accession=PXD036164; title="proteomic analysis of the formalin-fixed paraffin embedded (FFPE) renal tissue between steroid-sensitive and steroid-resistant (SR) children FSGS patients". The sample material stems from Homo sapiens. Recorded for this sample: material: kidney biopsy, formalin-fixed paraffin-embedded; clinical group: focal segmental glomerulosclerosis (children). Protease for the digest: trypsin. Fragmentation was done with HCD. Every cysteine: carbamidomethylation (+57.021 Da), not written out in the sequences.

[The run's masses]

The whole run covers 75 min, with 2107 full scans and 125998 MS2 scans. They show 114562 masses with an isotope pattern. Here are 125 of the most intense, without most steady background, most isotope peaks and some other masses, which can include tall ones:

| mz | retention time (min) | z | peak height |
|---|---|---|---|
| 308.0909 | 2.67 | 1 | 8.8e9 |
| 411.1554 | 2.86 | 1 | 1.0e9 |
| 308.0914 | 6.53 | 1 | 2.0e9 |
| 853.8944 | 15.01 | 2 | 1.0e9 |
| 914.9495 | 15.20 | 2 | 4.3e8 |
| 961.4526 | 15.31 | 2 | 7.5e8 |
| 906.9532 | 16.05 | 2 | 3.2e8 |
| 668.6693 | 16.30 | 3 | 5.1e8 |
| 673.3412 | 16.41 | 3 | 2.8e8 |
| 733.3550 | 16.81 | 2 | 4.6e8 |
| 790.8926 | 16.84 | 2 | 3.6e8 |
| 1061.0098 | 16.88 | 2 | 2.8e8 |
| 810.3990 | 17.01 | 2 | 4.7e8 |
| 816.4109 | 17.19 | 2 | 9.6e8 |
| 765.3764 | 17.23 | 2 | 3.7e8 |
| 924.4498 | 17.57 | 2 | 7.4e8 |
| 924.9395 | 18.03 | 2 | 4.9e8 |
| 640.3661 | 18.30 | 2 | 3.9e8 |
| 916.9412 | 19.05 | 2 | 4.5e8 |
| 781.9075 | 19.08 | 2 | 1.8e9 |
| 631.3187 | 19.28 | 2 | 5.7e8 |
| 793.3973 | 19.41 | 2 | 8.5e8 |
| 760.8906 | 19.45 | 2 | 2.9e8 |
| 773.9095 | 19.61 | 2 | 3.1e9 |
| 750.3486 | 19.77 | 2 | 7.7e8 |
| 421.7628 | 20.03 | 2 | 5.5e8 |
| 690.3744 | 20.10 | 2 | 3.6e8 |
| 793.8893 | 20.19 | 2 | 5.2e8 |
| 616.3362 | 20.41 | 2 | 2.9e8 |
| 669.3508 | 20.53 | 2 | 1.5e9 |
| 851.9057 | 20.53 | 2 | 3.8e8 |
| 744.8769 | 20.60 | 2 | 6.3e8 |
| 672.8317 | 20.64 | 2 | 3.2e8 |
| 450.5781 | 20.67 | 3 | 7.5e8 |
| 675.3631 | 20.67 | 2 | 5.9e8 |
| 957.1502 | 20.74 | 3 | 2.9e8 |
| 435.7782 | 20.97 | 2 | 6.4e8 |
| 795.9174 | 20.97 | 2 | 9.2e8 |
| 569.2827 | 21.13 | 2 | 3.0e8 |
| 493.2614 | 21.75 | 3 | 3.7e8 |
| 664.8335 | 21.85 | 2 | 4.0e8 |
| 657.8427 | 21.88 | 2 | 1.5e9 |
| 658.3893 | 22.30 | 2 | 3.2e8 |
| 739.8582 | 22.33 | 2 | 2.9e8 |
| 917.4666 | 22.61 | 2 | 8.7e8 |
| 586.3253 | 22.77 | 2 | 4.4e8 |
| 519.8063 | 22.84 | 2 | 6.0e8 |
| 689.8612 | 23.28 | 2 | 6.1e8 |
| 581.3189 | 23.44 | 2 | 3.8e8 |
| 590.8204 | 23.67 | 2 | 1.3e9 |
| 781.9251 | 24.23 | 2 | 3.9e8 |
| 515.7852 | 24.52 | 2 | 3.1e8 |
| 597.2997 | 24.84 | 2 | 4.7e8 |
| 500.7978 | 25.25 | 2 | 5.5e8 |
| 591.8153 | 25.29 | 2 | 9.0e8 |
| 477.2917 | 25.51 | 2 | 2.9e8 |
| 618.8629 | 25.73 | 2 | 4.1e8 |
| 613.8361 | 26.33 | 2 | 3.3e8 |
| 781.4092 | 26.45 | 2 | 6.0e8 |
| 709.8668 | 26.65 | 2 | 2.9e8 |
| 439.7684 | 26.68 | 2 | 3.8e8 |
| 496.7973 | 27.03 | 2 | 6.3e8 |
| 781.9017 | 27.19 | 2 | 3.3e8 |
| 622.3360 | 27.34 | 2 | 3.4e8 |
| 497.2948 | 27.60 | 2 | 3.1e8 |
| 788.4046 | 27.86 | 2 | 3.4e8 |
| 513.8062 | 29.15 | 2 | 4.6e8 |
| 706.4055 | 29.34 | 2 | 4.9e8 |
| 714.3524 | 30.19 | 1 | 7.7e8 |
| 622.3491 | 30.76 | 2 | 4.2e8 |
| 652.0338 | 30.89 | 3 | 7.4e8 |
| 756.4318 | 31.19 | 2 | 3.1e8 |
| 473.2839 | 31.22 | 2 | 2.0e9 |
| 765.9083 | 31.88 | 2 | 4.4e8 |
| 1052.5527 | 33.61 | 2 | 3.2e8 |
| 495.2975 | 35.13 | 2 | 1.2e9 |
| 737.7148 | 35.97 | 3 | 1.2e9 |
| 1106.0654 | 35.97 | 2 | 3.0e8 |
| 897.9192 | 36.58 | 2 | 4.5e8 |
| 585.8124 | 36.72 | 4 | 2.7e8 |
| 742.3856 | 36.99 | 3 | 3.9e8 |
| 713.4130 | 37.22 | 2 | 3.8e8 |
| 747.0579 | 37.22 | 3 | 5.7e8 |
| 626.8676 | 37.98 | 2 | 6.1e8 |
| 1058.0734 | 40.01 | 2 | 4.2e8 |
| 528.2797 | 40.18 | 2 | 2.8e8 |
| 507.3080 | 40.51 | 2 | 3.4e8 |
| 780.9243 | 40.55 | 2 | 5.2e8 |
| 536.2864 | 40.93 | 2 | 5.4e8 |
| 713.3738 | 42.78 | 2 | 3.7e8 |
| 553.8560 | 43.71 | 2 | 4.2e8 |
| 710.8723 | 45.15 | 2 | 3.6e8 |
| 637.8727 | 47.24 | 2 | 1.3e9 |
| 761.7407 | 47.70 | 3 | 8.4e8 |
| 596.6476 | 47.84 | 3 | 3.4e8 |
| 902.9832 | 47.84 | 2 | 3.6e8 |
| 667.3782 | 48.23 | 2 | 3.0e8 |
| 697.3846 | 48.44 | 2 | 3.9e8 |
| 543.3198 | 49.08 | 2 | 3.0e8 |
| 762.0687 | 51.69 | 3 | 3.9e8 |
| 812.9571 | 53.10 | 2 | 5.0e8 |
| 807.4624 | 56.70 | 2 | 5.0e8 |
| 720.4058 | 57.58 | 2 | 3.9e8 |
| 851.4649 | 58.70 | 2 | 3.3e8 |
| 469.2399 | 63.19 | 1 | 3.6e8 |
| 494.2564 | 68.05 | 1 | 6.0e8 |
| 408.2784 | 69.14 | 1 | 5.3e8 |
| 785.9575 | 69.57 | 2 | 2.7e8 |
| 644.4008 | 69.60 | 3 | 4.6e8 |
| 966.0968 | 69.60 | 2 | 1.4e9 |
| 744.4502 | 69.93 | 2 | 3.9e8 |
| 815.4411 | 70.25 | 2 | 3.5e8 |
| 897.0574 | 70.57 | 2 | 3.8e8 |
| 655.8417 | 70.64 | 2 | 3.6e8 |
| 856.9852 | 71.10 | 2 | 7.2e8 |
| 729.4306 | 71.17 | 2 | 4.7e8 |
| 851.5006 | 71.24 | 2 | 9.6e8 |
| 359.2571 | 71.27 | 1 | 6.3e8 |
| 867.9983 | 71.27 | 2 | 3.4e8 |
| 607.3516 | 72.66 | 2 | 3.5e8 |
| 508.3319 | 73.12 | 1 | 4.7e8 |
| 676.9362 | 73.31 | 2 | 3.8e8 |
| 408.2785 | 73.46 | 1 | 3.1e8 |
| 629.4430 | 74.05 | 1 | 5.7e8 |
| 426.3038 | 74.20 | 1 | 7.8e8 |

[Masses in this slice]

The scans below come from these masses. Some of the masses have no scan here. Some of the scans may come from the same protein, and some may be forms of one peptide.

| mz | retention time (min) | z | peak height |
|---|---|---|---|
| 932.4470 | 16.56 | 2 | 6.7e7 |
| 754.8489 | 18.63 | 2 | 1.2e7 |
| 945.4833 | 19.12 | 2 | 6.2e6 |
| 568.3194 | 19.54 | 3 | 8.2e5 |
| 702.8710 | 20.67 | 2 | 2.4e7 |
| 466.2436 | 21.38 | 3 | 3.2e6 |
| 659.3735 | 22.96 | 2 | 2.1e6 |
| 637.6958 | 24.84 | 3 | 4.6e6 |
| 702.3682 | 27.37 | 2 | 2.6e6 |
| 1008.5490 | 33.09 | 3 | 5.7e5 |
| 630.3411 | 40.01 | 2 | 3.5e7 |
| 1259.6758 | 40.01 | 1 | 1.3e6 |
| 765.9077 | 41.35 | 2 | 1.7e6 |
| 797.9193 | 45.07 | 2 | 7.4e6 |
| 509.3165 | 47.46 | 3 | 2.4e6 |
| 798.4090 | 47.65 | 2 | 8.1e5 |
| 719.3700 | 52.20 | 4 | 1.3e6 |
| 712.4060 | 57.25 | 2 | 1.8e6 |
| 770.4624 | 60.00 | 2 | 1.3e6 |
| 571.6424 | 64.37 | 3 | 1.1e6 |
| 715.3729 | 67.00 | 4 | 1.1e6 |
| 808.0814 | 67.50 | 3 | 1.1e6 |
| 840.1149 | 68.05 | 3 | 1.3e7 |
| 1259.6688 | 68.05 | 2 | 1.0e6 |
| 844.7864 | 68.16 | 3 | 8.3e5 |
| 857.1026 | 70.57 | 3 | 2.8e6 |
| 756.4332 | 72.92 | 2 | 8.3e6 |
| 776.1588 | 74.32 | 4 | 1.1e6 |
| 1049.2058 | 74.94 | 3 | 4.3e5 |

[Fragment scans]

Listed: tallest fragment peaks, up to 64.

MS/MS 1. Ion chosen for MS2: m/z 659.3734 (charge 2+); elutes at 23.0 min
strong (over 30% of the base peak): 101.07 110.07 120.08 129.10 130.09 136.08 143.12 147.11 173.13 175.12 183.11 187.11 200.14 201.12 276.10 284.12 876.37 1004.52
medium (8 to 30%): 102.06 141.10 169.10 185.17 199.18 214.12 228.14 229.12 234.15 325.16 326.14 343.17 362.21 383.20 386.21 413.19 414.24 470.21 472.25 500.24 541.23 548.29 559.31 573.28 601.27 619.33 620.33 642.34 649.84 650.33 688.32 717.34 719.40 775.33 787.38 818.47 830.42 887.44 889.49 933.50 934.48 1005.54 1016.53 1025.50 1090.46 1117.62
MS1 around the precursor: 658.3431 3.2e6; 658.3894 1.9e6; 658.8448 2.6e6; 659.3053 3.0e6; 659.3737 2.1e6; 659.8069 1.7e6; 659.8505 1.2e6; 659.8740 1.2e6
Match: SLLDASEEAIK(+14.02)K (very low, 20%); else SLLDASE(+14.02)EAIKK (very low, 10%); else SLLDASEE(+14.02)AIKK (very low, 10%); else another sequence or form (low, 60%)
Marked peaks under the best match: E immonium = 102.06; y1-H2O+ = 129.10; y1-NH3+ = 130.09; y1+ = 147.11; a2+ = 173.13; b2-H2O+ = 183.11; b2+ = 201.12; y10++ = 559.31; y7+ = 818.47; y9+ = 1004.52; y10+ = 1117.62

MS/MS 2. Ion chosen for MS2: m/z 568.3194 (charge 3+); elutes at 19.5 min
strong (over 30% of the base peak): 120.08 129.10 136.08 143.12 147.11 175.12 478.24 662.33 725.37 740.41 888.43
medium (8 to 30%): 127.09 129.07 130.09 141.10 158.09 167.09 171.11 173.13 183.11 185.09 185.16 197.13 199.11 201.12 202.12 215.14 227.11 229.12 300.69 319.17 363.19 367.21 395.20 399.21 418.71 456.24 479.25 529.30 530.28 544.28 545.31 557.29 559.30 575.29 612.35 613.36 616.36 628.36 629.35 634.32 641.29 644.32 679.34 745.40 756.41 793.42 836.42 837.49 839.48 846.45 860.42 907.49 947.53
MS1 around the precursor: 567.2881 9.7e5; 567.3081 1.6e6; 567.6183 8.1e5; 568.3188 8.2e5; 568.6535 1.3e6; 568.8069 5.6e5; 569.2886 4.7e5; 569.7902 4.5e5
Match: VGK(+14.02)ETVQTTEDQILK (very low, 25%); else VGKE(+14.02)TVQTTEDQILK (very low, 10%); else another sequence or form (moderate, 65%)
Marked peaks under the best match: a2+ = 129.10; y1-NH3+ = 130.09; b3-H2O++ = 141.10; y1+ = 147.11; b5+ = 529.30; b10++ = 544.28; y5+ = 616.36; b6+ = 628.36; y11-H2O++ = 629.35; y6+ = 745.40; b7+ = 756.41; y14-H2O++ = 793.42; b8-H2O+ = 839.48; y7+ = 846.45

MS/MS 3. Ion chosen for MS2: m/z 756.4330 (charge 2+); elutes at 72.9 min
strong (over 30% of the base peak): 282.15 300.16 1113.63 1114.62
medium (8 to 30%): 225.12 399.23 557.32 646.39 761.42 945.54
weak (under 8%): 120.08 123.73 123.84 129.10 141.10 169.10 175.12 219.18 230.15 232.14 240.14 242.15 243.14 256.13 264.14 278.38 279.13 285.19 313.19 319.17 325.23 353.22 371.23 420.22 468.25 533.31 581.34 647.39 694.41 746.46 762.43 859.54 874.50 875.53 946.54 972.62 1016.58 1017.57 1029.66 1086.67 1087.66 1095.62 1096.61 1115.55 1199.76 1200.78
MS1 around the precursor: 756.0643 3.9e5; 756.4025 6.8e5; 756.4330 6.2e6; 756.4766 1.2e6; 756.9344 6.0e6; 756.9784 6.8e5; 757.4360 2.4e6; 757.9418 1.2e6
Match: (+27.99)-LTGVPAALDLITSGR (high, 90%)
Marked peaks: PA-CO internal = 141.10; PA internal = 169.10; y1+ = 175.12; b2-H2O+ = 225.12; y2+ = 232.14; PAA internal = 240.14; b2+ = 243.14; b3-H2O+ = 282.15; b3+ = 300.16; y3+ = 319.17; PAAL internal = 353.22; a4+ = 371.23; b4+ = 399.23; y4+ = 420.22; PAALD internal = 468.25; y5+ = 533.31; y11++ = 557.32; PAALDL internal = 581.34; y6+ = 646.39; y7+ = 761.42; y8+ = 874.50; y9+ = 945.54; y10+ = 1016.58; y11-H2O+ = 1095.62; y11-NH3+ = 1096.61; y11+ = 1113.63

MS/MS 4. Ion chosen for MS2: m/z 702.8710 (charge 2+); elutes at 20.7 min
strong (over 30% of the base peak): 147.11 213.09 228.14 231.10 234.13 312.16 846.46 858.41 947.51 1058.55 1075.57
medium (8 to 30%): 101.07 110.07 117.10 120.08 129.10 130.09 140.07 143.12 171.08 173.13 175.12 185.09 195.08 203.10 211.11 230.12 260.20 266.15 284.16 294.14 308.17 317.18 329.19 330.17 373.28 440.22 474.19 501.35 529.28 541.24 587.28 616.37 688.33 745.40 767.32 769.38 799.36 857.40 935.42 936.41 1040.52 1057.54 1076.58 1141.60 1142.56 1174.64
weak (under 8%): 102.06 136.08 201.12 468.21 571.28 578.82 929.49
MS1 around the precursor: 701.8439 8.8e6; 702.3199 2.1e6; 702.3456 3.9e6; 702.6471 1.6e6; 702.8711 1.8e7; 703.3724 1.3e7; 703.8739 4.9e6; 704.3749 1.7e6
Match: ETVQTTEDQILK (very high, 99%)
Marked peaks: Q immonium = 101.07; a1+ = 102.06; y1-H2O+ = 129.10; y1-NH3+ = 130.09; y1+ = 147.11; TV-CO internal = 173.13; TV internal = 201.12; a2+ = 203.10; b2-H2O+ = 213.09; VQ internal = 228.14; QT internal = 230.12; b2+ = 231.10; y2+ = 260.20; b3-H2O+ = 312.16; TVQ internal = 329.19; b3+ = 330.17; y3+ = 373.28; b4-H2O+ = 440.22; TEDQ internal = 474.19; y4+ = 501.35; y9-H2O++ = 529.28; y10-H2O++ = 578.82; y5+ = 616.37; y6+ = 745.40; y7+ = 846.46; y8-H2O+ = 929.49; y8+ = 947.51; y9-NH3+ = 1058.55; y9+ = 1075.57; y10+ = 1174.64

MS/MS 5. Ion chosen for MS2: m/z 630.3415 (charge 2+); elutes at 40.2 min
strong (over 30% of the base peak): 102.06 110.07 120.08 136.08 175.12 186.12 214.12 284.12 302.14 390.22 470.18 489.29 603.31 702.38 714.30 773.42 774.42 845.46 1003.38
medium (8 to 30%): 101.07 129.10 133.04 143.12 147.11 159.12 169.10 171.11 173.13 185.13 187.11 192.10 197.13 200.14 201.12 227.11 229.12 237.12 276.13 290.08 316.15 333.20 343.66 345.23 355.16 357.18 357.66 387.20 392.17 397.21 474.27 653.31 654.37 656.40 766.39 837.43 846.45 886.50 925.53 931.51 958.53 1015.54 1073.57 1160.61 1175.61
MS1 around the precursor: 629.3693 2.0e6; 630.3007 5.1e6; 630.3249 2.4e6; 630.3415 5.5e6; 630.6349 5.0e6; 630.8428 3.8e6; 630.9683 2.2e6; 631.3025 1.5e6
Match: VSDLAGLDVGWK (very high, 99%)
Marked peaks: y1-H2O+ = 129.10; y1+ = 147.11; a2+ = 159.12; b2-H2O+ = 169.10; b2+ = 187.11; b3+ = 302.14; SDL internal = 316.15; y2+ = 333.20; y3+ = 390.22; b4-H2O+ = 397.21; y4+ = 489.29; y7+ = 774.42; y8+ = 845.46; y10+ = 1073.57; y11+ = 1160.61

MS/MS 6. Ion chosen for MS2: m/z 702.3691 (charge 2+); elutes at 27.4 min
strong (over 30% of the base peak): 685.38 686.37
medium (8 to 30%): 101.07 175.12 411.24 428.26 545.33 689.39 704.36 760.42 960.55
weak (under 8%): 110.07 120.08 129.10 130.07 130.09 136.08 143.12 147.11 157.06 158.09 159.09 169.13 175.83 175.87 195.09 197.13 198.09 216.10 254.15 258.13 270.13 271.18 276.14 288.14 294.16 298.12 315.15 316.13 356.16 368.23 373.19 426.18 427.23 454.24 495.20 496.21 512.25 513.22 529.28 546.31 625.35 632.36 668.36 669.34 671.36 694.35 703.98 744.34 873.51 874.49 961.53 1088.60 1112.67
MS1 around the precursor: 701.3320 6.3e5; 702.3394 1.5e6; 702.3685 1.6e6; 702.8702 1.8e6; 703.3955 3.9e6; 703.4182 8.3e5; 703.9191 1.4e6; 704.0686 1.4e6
Match: EWQSLAGSPSSK(+14.02)L (high, 85%); else another sequence or form (very low, 15%)
Marked peaks: Q immonium = 101.07; W immonium = 159.09; a2+ = 288.14; b2-H2O+ = 298.12; b2+ = 316.13; b3-H2O+ = 426.18; b4-H2O+ = 513.22; y5+ = 545.33; y6+ = 632.36; y7+ = 689.39; y8+ = 760.42; y9+ = 873.51; y10+ = 960.55; y11+ = 1088.60

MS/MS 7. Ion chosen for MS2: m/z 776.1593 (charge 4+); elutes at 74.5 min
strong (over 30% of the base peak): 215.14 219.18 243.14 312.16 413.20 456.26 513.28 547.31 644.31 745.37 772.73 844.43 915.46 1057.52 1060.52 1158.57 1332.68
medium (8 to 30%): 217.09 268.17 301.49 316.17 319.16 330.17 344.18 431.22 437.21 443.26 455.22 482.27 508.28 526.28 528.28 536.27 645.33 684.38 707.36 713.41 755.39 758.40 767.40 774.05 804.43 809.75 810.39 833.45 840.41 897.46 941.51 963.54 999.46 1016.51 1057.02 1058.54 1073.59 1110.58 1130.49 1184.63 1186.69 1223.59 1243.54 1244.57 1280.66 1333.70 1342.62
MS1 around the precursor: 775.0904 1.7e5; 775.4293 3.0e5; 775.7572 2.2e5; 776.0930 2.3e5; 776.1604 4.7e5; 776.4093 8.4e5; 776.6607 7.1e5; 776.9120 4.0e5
Match: TIESILEPVAQQISHLVIMHEEGEVDGK (high, 90%)
Marked peaks: b2+ = 215.14; PVA internal = 268.17; IES-H2O internal = 312.16; y3+ = 319.16; IES internal = 330.17; b3+ = 344.18; b4-H2O+ = 413.20; b4+ = 431.22; b5-H2O+ = 526.28; y19+++ = 707.36; y21+++ = 772.73; b22+++ = 833.45; y15++ = 840.41; y9+ = 999.46; y18-NH3++ = 1016.51; y19++ = 1060.52; y10+ = 1130.49; y21++ = 1158.57; b24-H2O++ = 1333.70; y12+ = 1342.62

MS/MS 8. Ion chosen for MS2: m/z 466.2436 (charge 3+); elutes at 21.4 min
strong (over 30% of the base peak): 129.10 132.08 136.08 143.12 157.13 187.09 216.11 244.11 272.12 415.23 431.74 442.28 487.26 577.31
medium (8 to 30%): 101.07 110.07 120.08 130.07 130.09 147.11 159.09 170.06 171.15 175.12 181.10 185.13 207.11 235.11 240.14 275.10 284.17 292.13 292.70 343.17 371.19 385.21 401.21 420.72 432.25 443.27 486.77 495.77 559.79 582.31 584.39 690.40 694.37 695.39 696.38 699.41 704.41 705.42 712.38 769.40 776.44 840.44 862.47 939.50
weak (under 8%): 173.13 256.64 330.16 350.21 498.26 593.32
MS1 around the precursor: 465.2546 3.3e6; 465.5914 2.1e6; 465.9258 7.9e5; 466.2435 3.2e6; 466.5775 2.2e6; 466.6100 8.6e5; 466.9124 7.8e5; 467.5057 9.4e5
Match: GWYQYDK(+14.02)PLGR (high, 90%)
Marked peaks: Q immonium = 101.07; Y immonium = 136.08; W immonium = 159.09; y1+ = 175.12; a2+ = 216.11; b2+ = 244.11; y5++ = 292.70; y6++ = 350.21; y9+++ = 385.21; y7++ = 431.74; y4+ = 442.28; y8-H2O++ = 486.77; y8-NH3++ = 487.26; y8++ = 495.77; y9++ = 577.31; y5+ = 584.39; y6+ = 699.41; y7+ = 862.47

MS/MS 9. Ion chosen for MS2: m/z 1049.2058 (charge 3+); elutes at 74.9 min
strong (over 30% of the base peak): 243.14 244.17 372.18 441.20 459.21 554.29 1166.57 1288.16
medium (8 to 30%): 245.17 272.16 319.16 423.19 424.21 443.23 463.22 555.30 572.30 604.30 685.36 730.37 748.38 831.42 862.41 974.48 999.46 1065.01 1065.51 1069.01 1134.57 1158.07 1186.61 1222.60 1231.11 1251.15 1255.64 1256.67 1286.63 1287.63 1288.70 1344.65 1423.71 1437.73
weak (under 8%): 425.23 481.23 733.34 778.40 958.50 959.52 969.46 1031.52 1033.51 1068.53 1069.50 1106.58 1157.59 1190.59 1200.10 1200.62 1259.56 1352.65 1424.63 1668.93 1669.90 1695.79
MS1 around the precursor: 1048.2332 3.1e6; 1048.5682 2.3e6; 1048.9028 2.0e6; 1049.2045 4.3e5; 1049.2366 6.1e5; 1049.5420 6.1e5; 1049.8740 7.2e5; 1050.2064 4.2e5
Match: (+27.99)-TIESILEPVAQQISHLVIM(+15.99)HEEGEVDGK (low, 40%); else another sequence or form (low, 60%)
Marked peaks: b2+ = 243.14; y3+ = 319.16; b3+ = 372.18; b4-H2O+ = 441.20; b4+ = 459.21; b5-H2O+ = 554.29; b5+ = 572.30; y6+ = 604.30; y7+ = 733.34; y19++ = 1068.53; y21-H2O++ = 1157.59; y21-NH3++ = 1158.07; y21++ = 1166.57; y22-NH3++ = 1222.60; y22++ = 1231.11; y11+ = 1259.56; y15+ = 1695.79

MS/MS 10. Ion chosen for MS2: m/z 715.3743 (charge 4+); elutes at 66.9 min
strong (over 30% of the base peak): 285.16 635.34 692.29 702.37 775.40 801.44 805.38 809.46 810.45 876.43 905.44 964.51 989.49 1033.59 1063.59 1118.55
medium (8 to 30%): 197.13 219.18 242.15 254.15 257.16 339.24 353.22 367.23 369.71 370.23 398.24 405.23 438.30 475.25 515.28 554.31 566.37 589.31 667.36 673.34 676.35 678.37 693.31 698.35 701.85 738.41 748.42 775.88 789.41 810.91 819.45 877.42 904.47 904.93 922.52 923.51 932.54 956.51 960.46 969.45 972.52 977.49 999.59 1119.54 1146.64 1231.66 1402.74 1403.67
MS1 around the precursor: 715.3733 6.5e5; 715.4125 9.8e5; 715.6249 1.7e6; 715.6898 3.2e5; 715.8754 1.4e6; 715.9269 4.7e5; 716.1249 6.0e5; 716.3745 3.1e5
Match: NEKPVVAAIQGMAFGGGLELALGCHYR (very high, 99%)
Marked peaks: VAA internal = 242.15; GGGL internal = 285.16; b7++ = 369.71; b8++ = 405.23; y3+ = 475.25; b11++ = 554.31; y12++ = 673.34; y5+ = 692.29; y13++ = 701.85; b7+ = 738.41; y14++ = 775.40; y6+ = 805.38; b8+ = 809.46; y15++ = 810.91; y7+ = 876.43; y17++ = 904.93; y17++ M+1 = 905.44; b9+ = 922.52; y18-NH3++ = 960.46; y8+ = 989.49; b10-NH3+ = 1033.59; y9+ = 1118.55
Probable second peptide in the scan: LGPVVYVLDLADR [z=2] - b4+ = 367.23; y7+ = 801.44; y8+ = 964.51; y9+ = 1063.59

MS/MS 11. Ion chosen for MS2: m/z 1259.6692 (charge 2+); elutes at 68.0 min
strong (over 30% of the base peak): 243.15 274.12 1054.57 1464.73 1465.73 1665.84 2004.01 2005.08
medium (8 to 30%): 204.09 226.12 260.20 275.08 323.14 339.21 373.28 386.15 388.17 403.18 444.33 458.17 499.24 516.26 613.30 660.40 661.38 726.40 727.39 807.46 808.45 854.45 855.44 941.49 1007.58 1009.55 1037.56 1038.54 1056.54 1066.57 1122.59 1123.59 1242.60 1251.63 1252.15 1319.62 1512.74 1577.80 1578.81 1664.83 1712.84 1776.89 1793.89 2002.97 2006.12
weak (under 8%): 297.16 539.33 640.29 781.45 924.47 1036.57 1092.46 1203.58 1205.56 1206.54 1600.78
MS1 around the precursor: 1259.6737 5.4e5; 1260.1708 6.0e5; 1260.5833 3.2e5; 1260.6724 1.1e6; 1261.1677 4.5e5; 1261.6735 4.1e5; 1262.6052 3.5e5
Match: LCNKPIQSLPNMDSIFSEALLK (very high, 99%)
Marked peaks: y2+ = 260.20; b2+ = 274.12; PIQ internal = 339.21; y3+ = 373.28; b3+ = 388.17; CNK internal = 403.18; y4+ = 444.33; PNMD internal = 458.17; b4-NH3+ = 499.24; b4+ = 516.26; b5+ = 613.30; y6+ = 660.40; b6+ = 726.40; y7+ = 807.46; b7+ = 854.45; b8-NH3+ = 924.47; b8+ = 941.49; y9+ = 1007.58; b9-H2O+ = 1036.57; b9-NH3+ = 1037.56; b9+ = 1054.57; y10+ = 1122.59; y13+ = 1464.73; y13+ M+1 = 1465.73; y14+ = 1577.80; y14+ M+1 = 1578.81; y15+ = 1664.83

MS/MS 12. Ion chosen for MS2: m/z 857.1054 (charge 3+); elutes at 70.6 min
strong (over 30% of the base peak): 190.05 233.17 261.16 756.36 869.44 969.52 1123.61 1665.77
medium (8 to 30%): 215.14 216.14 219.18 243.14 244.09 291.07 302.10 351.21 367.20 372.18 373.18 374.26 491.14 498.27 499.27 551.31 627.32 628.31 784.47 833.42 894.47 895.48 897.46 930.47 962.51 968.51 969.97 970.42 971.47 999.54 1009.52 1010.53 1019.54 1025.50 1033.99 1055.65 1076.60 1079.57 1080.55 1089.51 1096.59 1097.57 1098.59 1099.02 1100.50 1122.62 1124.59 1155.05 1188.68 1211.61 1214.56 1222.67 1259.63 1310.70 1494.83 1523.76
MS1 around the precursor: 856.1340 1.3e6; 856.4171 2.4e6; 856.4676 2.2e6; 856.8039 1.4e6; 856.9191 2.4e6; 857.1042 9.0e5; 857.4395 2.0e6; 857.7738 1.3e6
Match: FLLEEGSKPEEVDQVLEEFGFK (very high, 99%)
Marked peaks: LE-CO internal = 215.14; SK internal = 216.14; a2+ = 233.17; LE internal = 243.14; b2+ = 261.16; y3+ = 351.21; LEE internal = 372.18; y4+ = 498.27; y5+ = 627.32; y6+ = 756.36; y14++ = 833.42; y7+ = 869.44; y15++ = 897.46; y8+ = 968.51; y8+ M+1 = 969.52; y18-NH3++ = 1025.50; y18++ = 1033.99; y19-H2O++ = 1089.51; y9+ = 1096.59; y20++ = 1155.05; y10+ = 1211.61; b11+ = 1259.63

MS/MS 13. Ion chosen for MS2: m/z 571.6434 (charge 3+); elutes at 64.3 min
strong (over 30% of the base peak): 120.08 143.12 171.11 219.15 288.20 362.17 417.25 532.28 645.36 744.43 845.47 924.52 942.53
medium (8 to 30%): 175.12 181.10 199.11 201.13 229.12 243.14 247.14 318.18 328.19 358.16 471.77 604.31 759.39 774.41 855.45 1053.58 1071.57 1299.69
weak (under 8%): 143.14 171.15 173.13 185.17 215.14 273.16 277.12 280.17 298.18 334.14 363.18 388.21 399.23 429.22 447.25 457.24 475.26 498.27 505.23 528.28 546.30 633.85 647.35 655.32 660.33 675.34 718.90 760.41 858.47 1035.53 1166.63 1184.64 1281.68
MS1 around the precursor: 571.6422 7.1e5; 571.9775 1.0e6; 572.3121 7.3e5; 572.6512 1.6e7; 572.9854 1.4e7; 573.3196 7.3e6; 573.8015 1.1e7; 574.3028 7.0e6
Match: (+27.99)-TFGLTLGHVVDEIQR (low, 60%); else T(+27.99)FGLTLGHVVDEIQR (very low, 10%); else another sequence or form (very low, 30%)
Marked peaks under the best match: F immonium = 120.08; y1+ = 175.12; y4++ = 273.16; b2+ = 277.12; b3+ = 334.14; y3-NH3+ = 399.23; b4-H2O+ = 429.22; y8++ = 498.27; y4-NH3+ = 528.28; y11++ = 633.85; y5+ = 660.33; y13++ = 718.90; y6+ = 759.39; b8+ = 855.45; y7+ = 858.47; y9-NH3+ = 1035.53; b10+ = 1053.58

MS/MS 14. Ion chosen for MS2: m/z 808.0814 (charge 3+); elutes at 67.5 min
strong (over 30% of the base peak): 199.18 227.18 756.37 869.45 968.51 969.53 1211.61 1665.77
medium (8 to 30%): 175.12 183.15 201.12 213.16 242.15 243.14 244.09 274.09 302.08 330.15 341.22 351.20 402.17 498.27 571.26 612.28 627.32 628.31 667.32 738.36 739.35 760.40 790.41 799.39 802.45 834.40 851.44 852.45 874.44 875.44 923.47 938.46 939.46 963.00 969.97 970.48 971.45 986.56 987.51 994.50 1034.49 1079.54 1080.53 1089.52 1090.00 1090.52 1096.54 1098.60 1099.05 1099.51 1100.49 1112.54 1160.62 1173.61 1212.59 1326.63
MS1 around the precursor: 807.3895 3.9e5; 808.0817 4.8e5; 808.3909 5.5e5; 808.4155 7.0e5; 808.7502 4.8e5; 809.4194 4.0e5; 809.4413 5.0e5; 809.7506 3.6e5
Relative to scan 12, this peptide measures about 147.07 Da lighter. Shared peaks include scan 12's y3+, y4+, y5+, y6+, y7+ and y8+.
Match: LLEEGSKPEEVDQVLEEFGFK (very high, 99%)
Marked peaks: a2+ = 199.18; b2+ = 227.18; QVL internal = 341.22; y3+ = 351.20; y4+ = 498.27; y5+ = 627.32; y6+ = 756.37; y7-H2O+ = 851.44; y7+ = 869.45; y8+ = 968.51; y9-NH3+ = 1079.54; y19-H2O++ = 1089.52; y19-NH3++ = 1090.00; b10+ = 1112.54; b11+ = 1211.61; b12+ = 1326.63; y14+ = 1665.77

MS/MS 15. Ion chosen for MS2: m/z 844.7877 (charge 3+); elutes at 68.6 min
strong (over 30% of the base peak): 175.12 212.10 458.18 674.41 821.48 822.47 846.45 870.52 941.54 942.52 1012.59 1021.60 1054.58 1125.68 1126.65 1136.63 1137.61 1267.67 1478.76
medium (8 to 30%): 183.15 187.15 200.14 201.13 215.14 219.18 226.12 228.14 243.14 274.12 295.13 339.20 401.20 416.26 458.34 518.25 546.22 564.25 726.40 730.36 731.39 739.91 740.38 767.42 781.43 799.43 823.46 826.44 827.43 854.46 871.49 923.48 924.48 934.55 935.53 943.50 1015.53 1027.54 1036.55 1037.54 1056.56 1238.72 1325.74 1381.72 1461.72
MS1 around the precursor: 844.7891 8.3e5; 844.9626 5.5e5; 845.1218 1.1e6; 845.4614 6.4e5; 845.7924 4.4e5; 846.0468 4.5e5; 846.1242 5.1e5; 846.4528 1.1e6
Compared with scan 11, this peptide measures about 14.02 Da heavier. Recurring here: scan 11's b2+, b6+, b7+ and b9+. Moved by the same mass: that scan's y4+ to 458.34, y6+ to 674.41, y7+ to 821.48, y9+ to 1021.60, y10+ to 1136.63.
Match: LCNKPIQSLPNMDSIFSEALLK(+14.02) (low, 60%); else LCNKPIQSLPNMDSIFSE(+14.02)ALLK (very low, 10%); else another sequence or form (very low, 30%)
Marked peaks under the best match: b2+ = 274.12; PIQ internal = 339.20; SEAL internal = 401.20; y4+ = 458.34; y6+ = 674.41; b6+ = 726.40; y7+ = 821.48; b7+ = 854.46; b8-H2O+ = 923.48; b8-NH3+ = 924.48; y8+ = 934.55; y9+ = 1021.60; b9-H2O+ = 1036.55; b9-NH3+ = 1037.54; b9+ = 1054.58; y10+ = 1136.63; y11+ = 1267.67; y12+ = 1381.72; y13-NH3+ = 1461.72; y13+ = 1478.76

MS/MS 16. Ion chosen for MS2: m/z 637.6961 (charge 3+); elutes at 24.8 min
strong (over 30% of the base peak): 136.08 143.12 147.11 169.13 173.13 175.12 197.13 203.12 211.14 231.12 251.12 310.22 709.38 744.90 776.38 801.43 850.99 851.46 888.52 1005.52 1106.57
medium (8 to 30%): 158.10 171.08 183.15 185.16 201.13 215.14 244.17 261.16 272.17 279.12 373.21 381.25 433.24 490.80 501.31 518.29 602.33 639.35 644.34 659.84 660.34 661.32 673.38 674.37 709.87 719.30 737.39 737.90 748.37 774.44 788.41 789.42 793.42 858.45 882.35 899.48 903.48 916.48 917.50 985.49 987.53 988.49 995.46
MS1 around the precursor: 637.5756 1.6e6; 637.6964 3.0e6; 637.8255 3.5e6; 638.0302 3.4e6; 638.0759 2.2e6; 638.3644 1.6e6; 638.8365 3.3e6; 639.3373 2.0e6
Match: not identified

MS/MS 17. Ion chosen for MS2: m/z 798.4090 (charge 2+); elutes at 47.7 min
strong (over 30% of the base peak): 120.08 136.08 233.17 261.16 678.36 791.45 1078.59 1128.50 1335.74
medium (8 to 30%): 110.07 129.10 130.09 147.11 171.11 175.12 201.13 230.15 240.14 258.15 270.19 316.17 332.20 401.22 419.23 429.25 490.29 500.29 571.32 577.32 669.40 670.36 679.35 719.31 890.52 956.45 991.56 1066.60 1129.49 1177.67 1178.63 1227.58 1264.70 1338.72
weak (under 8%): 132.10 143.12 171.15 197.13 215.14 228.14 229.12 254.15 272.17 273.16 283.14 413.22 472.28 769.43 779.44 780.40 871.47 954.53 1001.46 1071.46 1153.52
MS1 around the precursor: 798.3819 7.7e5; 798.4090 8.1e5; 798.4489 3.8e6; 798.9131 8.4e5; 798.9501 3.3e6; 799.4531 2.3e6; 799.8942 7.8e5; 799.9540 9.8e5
Match: IGVVVGN(+0.98)CFGFVGNR (moderate, 70%); else another sequence or form (very low, 30%)
Marked peaks: F immonium = 120.08; a2+ = 143.12; b2+ = 171.11; y1+ = 175.12; b3+ = 270.19; y8+ = 956.45; y10+ = 1128.50; y11+ = 1227.58

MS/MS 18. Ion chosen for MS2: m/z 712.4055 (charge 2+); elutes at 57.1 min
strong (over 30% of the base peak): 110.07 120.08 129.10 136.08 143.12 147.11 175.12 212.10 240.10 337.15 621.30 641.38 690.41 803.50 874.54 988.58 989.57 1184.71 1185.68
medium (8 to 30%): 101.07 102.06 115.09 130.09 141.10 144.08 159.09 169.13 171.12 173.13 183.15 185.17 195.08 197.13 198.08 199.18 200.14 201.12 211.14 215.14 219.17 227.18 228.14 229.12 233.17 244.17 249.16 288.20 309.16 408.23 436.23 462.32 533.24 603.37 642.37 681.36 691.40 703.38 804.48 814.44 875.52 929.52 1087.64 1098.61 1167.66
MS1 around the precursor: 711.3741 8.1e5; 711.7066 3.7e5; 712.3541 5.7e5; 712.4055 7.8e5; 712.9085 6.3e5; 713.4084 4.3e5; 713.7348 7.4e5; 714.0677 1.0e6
Match: (+27.99)-NPPVNAISTTLLR (high, 85%); else another sequence or form (very low, 15%)
Marked peaks: PV-CO internal = 169.13; IS-CO internal = 173.13; y1+ = 175.12; PV internal = 197.13; LL-CO internal = 199.18; IS internal = 201.12; a2+ = 212.10; TL internal = 215.14; LL internal = 227.18; b2+ = 240.10; y2+ = 288.20; a3+ = 309.16; b3+ = 337.15; a4+ = 408.23; b4+ = 436.23; b5-NH3+ = 533.24; b6+ = 621.30; y12++ = 641.38; y6+ = 690.41; parent-H2O++ = 703.38; y7+ = 803.50; y8+ = 874.54; y9+ = 988.58; y10+ = 1087.64; y11-NH3+ = 1167.66; y11+ = 1184.71

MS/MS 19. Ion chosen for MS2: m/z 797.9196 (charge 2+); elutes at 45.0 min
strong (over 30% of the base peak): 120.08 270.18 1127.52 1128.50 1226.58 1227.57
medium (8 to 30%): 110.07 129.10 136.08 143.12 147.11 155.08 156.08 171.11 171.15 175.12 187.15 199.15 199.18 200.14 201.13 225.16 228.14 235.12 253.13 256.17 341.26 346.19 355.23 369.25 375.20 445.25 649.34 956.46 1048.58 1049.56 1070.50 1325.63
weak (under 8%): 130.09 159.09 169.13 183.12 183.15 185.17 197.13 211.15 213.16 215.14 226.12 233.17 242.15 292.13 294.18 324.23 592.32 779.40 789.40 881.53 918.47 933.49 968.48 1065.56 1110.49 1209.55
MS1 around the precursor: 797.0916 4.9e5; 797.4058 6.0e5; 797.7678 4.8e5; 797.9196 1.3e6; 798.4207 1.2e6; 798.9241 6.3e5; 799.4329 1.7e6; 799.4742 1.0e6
Match: IGVVVGNCFGFVGNR (very high, 99%)
Marked peaks: F immonium = 120.08; a2+ = 143.12; b2+ = 171.11; VV-CO internal = 171.15; y1+ = 175.12; VV internal = 199.15; GVV internal = 256.17; b3+ = 270.18; a4+ = 341.26; y3+ = 346.19; GVVV internal = 355.23; b4+ = 369.25; y4+ = 445.25; y5+ = 592.32; y6+ = 649.34; y7-NH3+ = 779.40; parent-NH3++ = 789.40; y8+ = 956.46; y9+ = 1070.50; y10-NH3+ = 1110.49; y10+ = 1127.52; y11-NH3+ = 1209.55; y11+ = 1226.58; y12+ = 1325.63

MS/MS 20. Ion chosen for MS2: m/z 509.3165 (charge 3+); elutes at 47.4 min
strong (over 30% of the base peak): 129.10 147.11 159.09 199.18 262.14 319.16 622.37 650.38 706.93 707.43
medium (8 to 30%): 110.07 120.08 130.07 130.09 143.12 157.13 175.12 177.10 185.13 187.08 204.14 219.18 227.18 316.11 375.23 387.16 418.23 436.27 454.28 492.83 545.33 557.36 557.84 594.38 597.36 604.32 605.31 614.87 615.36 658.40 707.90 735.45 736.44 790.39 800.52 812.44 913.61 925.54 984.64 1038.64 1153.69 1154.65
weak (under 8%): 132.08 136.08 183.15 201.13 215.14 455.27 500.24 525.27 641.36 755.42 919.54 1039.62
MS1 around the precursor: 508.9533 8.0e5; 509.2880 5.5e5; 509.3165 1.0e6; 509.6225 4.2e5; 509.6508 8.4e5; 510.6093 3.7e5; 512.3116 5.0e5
Match: ILADEALK(+14.02)LGILDK (high, 85%); else another sequence or form (very low, 15%)
Marked peaks: y1-H2O+ = 129.10; y1-NH3+ = 130.09; y1+ = 147.11; a2+ = 199.18; b2+ = 227.18; y2+ = 262.14; ADE internal = 316.11; y3+ = 375.23; y9++ = 492.83; y5+ = 545.33; y10++ = 557.36; y11++ = 614.87; y12-H2O++ = 641.36; y12++ = 650.38; y6+ = 658.40; y13++ = 706.93; y13++ M+1 = 707.43; y7+ = 800.52; y8+ = 913.61; y9+ = 984.64

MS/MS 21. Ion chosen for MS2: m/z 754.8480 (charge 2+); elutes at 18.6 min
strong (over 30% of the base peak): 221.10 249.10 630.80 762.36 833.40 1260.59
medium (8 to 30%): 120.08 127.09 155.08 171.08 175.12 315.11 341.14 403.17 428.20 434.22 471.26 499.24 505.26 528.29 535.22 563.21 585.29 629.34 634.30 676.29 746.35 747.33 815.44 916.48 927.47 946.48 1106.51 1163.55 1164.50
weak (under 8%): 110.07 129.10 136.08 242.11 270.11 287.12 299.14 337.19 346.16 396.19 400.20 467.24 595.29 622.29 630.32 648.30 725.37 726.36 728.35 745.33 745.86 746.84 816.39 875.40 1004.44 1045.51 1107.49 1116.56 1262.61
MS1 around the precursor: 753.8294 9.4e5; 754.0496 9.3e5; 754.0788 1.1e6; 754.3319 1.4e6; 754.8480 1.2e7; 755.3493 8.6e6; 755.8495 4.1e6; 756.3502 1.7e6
Match: (-17.03)-QHPGCLAQEACVR (very high, 99%)
Marked peaks: H immonium = 110.07; PG-CO internal = 127.09; PG internal = 155.08; y1+ = 175.12; a2+ = 221.10; b2+ = 249.10; PGC internal = 315.11; b3+ = 346.16; b4+ = 403.17; PGCL internal = 428.20; y3+ = 434.22; PGCLA internal = 499.24; y4+ = 505.26; b5+ = 563.21; y11-NH3++ = 622.29; y11++ = 630.80; y5+ = 634.30; b6+ = 676.29; y6-NH3+ = 745.33; b7+ = 747.33; y6+ = 762.36; y7+ = 833.40; b8+ = 875.40; y8+ = 946.48; b9+ = 1004.44; y9+ = 1106.51; y10+ = 1163.55; y11+ = 1260.59

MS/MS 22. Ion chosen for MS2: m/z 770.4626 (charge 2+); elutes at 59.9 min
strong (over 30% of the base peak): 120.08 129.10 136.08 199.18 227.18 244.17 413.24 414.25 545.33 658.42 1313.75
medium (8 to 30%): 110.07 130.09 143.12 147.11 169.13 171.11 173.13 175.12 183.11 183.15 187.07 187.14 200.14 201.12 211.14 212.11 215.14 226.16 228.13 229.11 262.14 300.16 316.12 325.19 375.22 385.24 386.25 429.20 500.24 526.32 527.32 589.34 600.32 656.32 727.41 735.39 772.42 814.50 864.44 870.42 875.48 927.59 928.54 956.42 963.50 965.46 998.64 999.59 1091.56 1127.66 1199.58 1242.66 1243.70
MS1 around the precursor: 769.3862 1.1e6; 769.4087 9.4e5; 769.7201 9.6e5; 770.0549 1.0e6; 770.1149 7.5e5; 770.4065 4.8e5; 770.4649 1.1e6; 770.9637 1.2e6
Against scan 20, this peptide measures about 13.98 Da heavier. The peaks in common include scan 20's b2+, y1+, y2+, y3+ and y5+. Shifted by that mass: that scan's y7+ to 814.50, y8+ to 927.59, y9+ to 998.64.
Match: ILADEALK(+27.99)LGILDK (high, 90%)
Marked peaks: y1-H2O+ = 129.10; y1-NH3+ = 130.09; y1+ = 147.11; a2+ = 199.18; b2+ = 227.18; y2+ = 262.14; LAD internal = 300.16; ADE internal = 316.12; y3+ = 375.22; b4+ = 413.24; LADE internal = 429.20; y5-H2O+ = 527.32; y5+ = 545.33; y6+ = 658.42; y7+ = 814.50; y8+ = 927.59; y9+ = 998.64; y10+ = 1127.66; y12+ = 1313.75

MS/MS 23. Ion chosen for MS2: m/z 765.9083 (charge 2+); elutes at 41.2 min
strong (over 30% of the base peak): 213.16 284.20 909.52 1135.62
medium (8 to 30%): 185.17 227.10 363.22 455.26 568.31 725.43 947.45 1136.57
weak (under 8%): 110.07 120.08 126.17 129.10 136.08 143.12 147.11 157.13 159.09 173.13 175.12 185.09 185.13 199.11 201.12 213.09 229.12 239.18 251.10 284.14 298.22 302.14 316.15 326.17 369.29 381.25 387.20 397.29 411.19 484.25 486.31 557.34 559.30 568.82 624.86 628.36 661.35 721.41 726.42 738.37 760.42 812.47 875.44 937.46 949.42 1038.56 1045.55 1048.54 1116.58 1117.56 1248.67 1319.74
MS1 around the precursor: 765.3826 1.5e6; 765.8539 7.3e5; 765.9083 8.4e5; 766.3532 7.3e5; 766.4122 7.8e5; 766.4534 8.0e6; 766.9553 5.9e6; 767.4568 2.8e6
Match: VSDLAGLDVGWK(+27.99)SR (very low, 35%); else another sequence or form (moderate, 65%)
Marked peaks: W immonium = 159.09; y1+ = 175.12; b3+ = 302.14; y5+ = 661.35; y6+ = 760.42; y7+ = 875.44; y9+ = 1045.55; y10+ = 1116.58

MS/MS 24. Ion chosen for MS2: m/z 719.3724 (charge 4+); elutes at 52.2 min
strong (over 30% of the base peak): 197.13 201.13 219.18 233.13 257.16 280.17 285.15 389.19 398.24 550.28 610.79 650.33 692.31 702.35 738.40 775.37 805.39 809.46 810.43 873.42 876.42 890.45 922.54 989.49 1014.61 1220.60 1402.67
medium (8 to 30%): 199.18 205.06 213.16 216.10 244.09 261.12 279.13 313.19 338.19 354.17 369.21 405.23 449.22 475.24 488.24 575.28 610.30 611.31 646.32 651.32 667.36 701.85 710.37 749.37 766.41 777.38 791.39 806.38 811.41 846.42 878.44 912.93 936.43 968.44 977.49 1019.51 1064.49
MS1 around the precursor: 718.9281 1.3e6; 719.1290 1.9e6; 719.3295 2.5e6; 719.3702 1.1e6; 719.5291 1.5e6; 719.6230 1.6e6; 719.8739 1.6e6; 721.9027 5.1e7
Against scan 10, the neutral mass is about 15.99 Da heavier. Shared peaks include scan 10's b8++, b9+, y3+, y5+, y6+, y7+, y8+ and y13++. Moved by the same mass, divided by the ion's charge: that scan's y17++ to 912.93.
Match: NEKPVVAAIQGM(+15.99)AFGGGLELALGCHYR (high, 90%)
Marked peaks: a2+ = 216.10; b2+ = 244.09; GGGL internal = 285.15; AIQ internal = 313.19; y2+ = 338.19; b8++ = 405.23; y3+ = 475.24; y5+ = 692.31; y13++ = 701.85; y14++ = 775.37; y6+ = 805.39; b8+ = 809.46; b25+++ = 846.42; y7+ = 876.42; y17++ = 912.93; b9+ = 922.54; y18-NH3++ = 968.44; y8+ = 989.49; y13+ = 1402.67

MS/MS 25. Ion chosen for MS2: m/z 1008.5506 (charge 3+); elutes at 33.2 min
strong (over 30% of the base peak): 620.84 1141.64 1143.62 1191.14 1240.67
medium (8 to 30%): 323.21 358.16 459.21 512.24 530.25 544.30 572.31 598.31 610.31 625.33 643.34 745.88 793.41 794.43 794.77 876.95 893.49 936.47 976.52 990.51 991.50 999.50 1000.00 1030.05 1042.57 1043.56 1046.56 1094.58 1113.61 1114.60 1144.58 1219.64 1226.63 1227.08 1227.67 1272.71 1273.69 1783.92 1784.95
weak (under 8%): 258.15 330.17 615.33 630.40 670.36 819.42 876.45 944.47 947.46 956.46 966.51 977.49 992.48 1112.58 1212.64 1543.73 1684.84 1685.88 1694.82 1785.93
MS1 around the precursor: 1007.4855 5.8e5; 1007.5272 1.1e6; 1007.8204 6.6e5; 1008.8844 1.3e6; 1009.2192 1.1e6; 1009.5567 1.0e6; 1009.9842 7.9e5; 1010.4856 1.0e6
Match: LTDELAPPKPPLPEGEVPPPRPPPPEEK (high, 85%); else another sequence or form (very low, 15%)
Marked peaks: y2-H2O+ = 258.15; PPK internal = 323.21; b3+ = 330.17; DEL internal = 358.16; b4+ = 459.21; PEGEV internal = 512.24; y10++ = 572.31; a6+ = 615.33; y11++ = 620.84; b6-H2O+ = 625.33; PPKPPL internal = 630.40; b6+ = 643.34; y12++ = 670.36; y7+ = 793.41; b8-H2O+ = 819.42; y16++ = 876.45; y19++ = 1030.05; y9+ = 1046.56; b11-H2O+ = 1141.64; y10+ = 1143.62; y22++ = 1191.14; y11+ = 1240.67; b12+ = 1272.71; b17+ = 1783.92

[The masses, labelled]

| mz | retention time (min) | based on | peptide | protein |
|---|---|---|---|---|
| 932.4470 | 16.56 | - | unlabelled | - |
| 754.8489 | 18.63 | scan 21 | (-17.03)-QHPGCLAQEACVR | EHHADH |
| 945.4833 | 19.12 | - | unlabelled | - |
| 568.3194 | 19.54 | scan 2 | VGK(+14.02)ETVQTTEDQILK (only a guess) | VCL, if the peptide is right |
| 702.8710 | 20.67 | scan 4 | ETVQTTEDQILK | VCL |
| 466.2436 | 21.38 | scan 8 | GWYQYDK(+14.02)PLGR | EHHADH |
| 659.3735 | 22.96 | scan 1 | SLLDASEEAIK(+14.02)K (only a guess) | VCL, if the peptide is right |
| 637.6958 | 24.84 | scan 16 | unlabelled | - |
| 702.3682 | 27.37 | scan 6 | EWQSLAGSPSSK(+14.02)L | EHHADH |
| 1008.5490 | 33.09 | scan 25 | LTDELAPPKPPLPEGEVPPPRPPPPEEK | VCL |
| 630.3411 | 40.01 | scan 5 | VSDLAGLDVGWK | EHHADH |
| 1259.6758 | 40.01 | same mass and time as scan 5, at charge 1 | VSDLAGLDVGWK | EHHADH |
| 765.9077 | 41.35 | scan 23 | VSDLAGLDVGWK(+27.99)SR (only a guess) | EHHADH, if the peptide is right |
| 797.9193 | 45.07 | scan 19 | IGVVVGNCFGFVGNR | EHHADH |
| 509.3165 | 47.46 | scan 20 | ILADEALK(+14.02)LGILDK | EHHADH |
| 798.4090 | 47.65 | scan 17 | IGVVVGN(+0.98)CFGFVGNR (uncertain) | EHHADH, if the peptide is right |
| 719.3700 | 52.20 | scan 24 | NEKPVVAAIQGM(+15.99)AFGGGLELALGCHYR | EHHADH |
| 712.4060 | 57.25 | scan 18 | (+27.99)-NPPVNAISTTLLR | EHHADH |
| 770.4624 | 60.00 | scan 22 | ILADEALK(+27.99)LGILDK | EHHADH |
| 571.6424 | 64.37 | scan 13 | (+27.99)-TFGLTLGHVVDEIQR (uncertain) | EHHADH, if the peptide is right |
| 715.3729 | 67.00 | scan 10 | NEKPVVAAIQGMAFGGGLELALGCHYR | EHHADH |
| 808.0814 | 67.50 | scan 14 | LLEEGSKPEEVDQVLEEFGFK | EHHADH |
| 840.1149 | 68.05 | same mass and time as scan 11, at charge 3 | LCNKPIQSLPNMDSIFSEALLK | EHHADH |
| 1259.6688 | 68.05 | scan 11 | LCNKPIQSLPNMDSIFSEALLK | EHHADH |
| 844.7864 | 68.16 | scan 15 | LCNKPIQSLPNMDSIFSEALLK(+14.02) (uncertain) | EHHADH, if the peptide is right |
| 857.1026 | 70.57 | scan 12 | FLLEEGSKPEEVDQVLEEFGFK | EHHADH |
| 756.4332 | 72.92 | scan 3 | (+27.99)-LTGVPAALDLITSGR | EHHADH |
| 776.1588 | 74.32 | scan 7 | TIESILEPVAQQISHLVIMHEEGEVDGK | VCL |
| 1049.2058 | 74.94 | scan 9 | (+27.99)-TIESILEPVAQQISHLVIM(+15.99)HEEGEVDGK (only a guess) | VCL, if the peptide is right |

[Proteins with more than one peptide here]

- Scans 3, 5, 6, 8, 10, 11, 12, 14, 18, 19, 20, 21, 22 and 24: 12 peptides of Peroxisomal bifunctional enzyme (EHHADH, Q08426). These scans cover residues 18-30, 86-112, 142-156, 158-171, 198-219, 223-235, 469-483, 494-515, 521-532, 578-588 and 711-723 of its 723 residues. Scans 13, 15, 17 and 23 may belong here too.
- Scans 4, 7 and 25: 3 peptides of Vinculin (VCL, P18206). These scans cover residues 8-35, 60-71 and 854-881 of its 1134 residues. Scans 1, 2 and 9 may belong here too.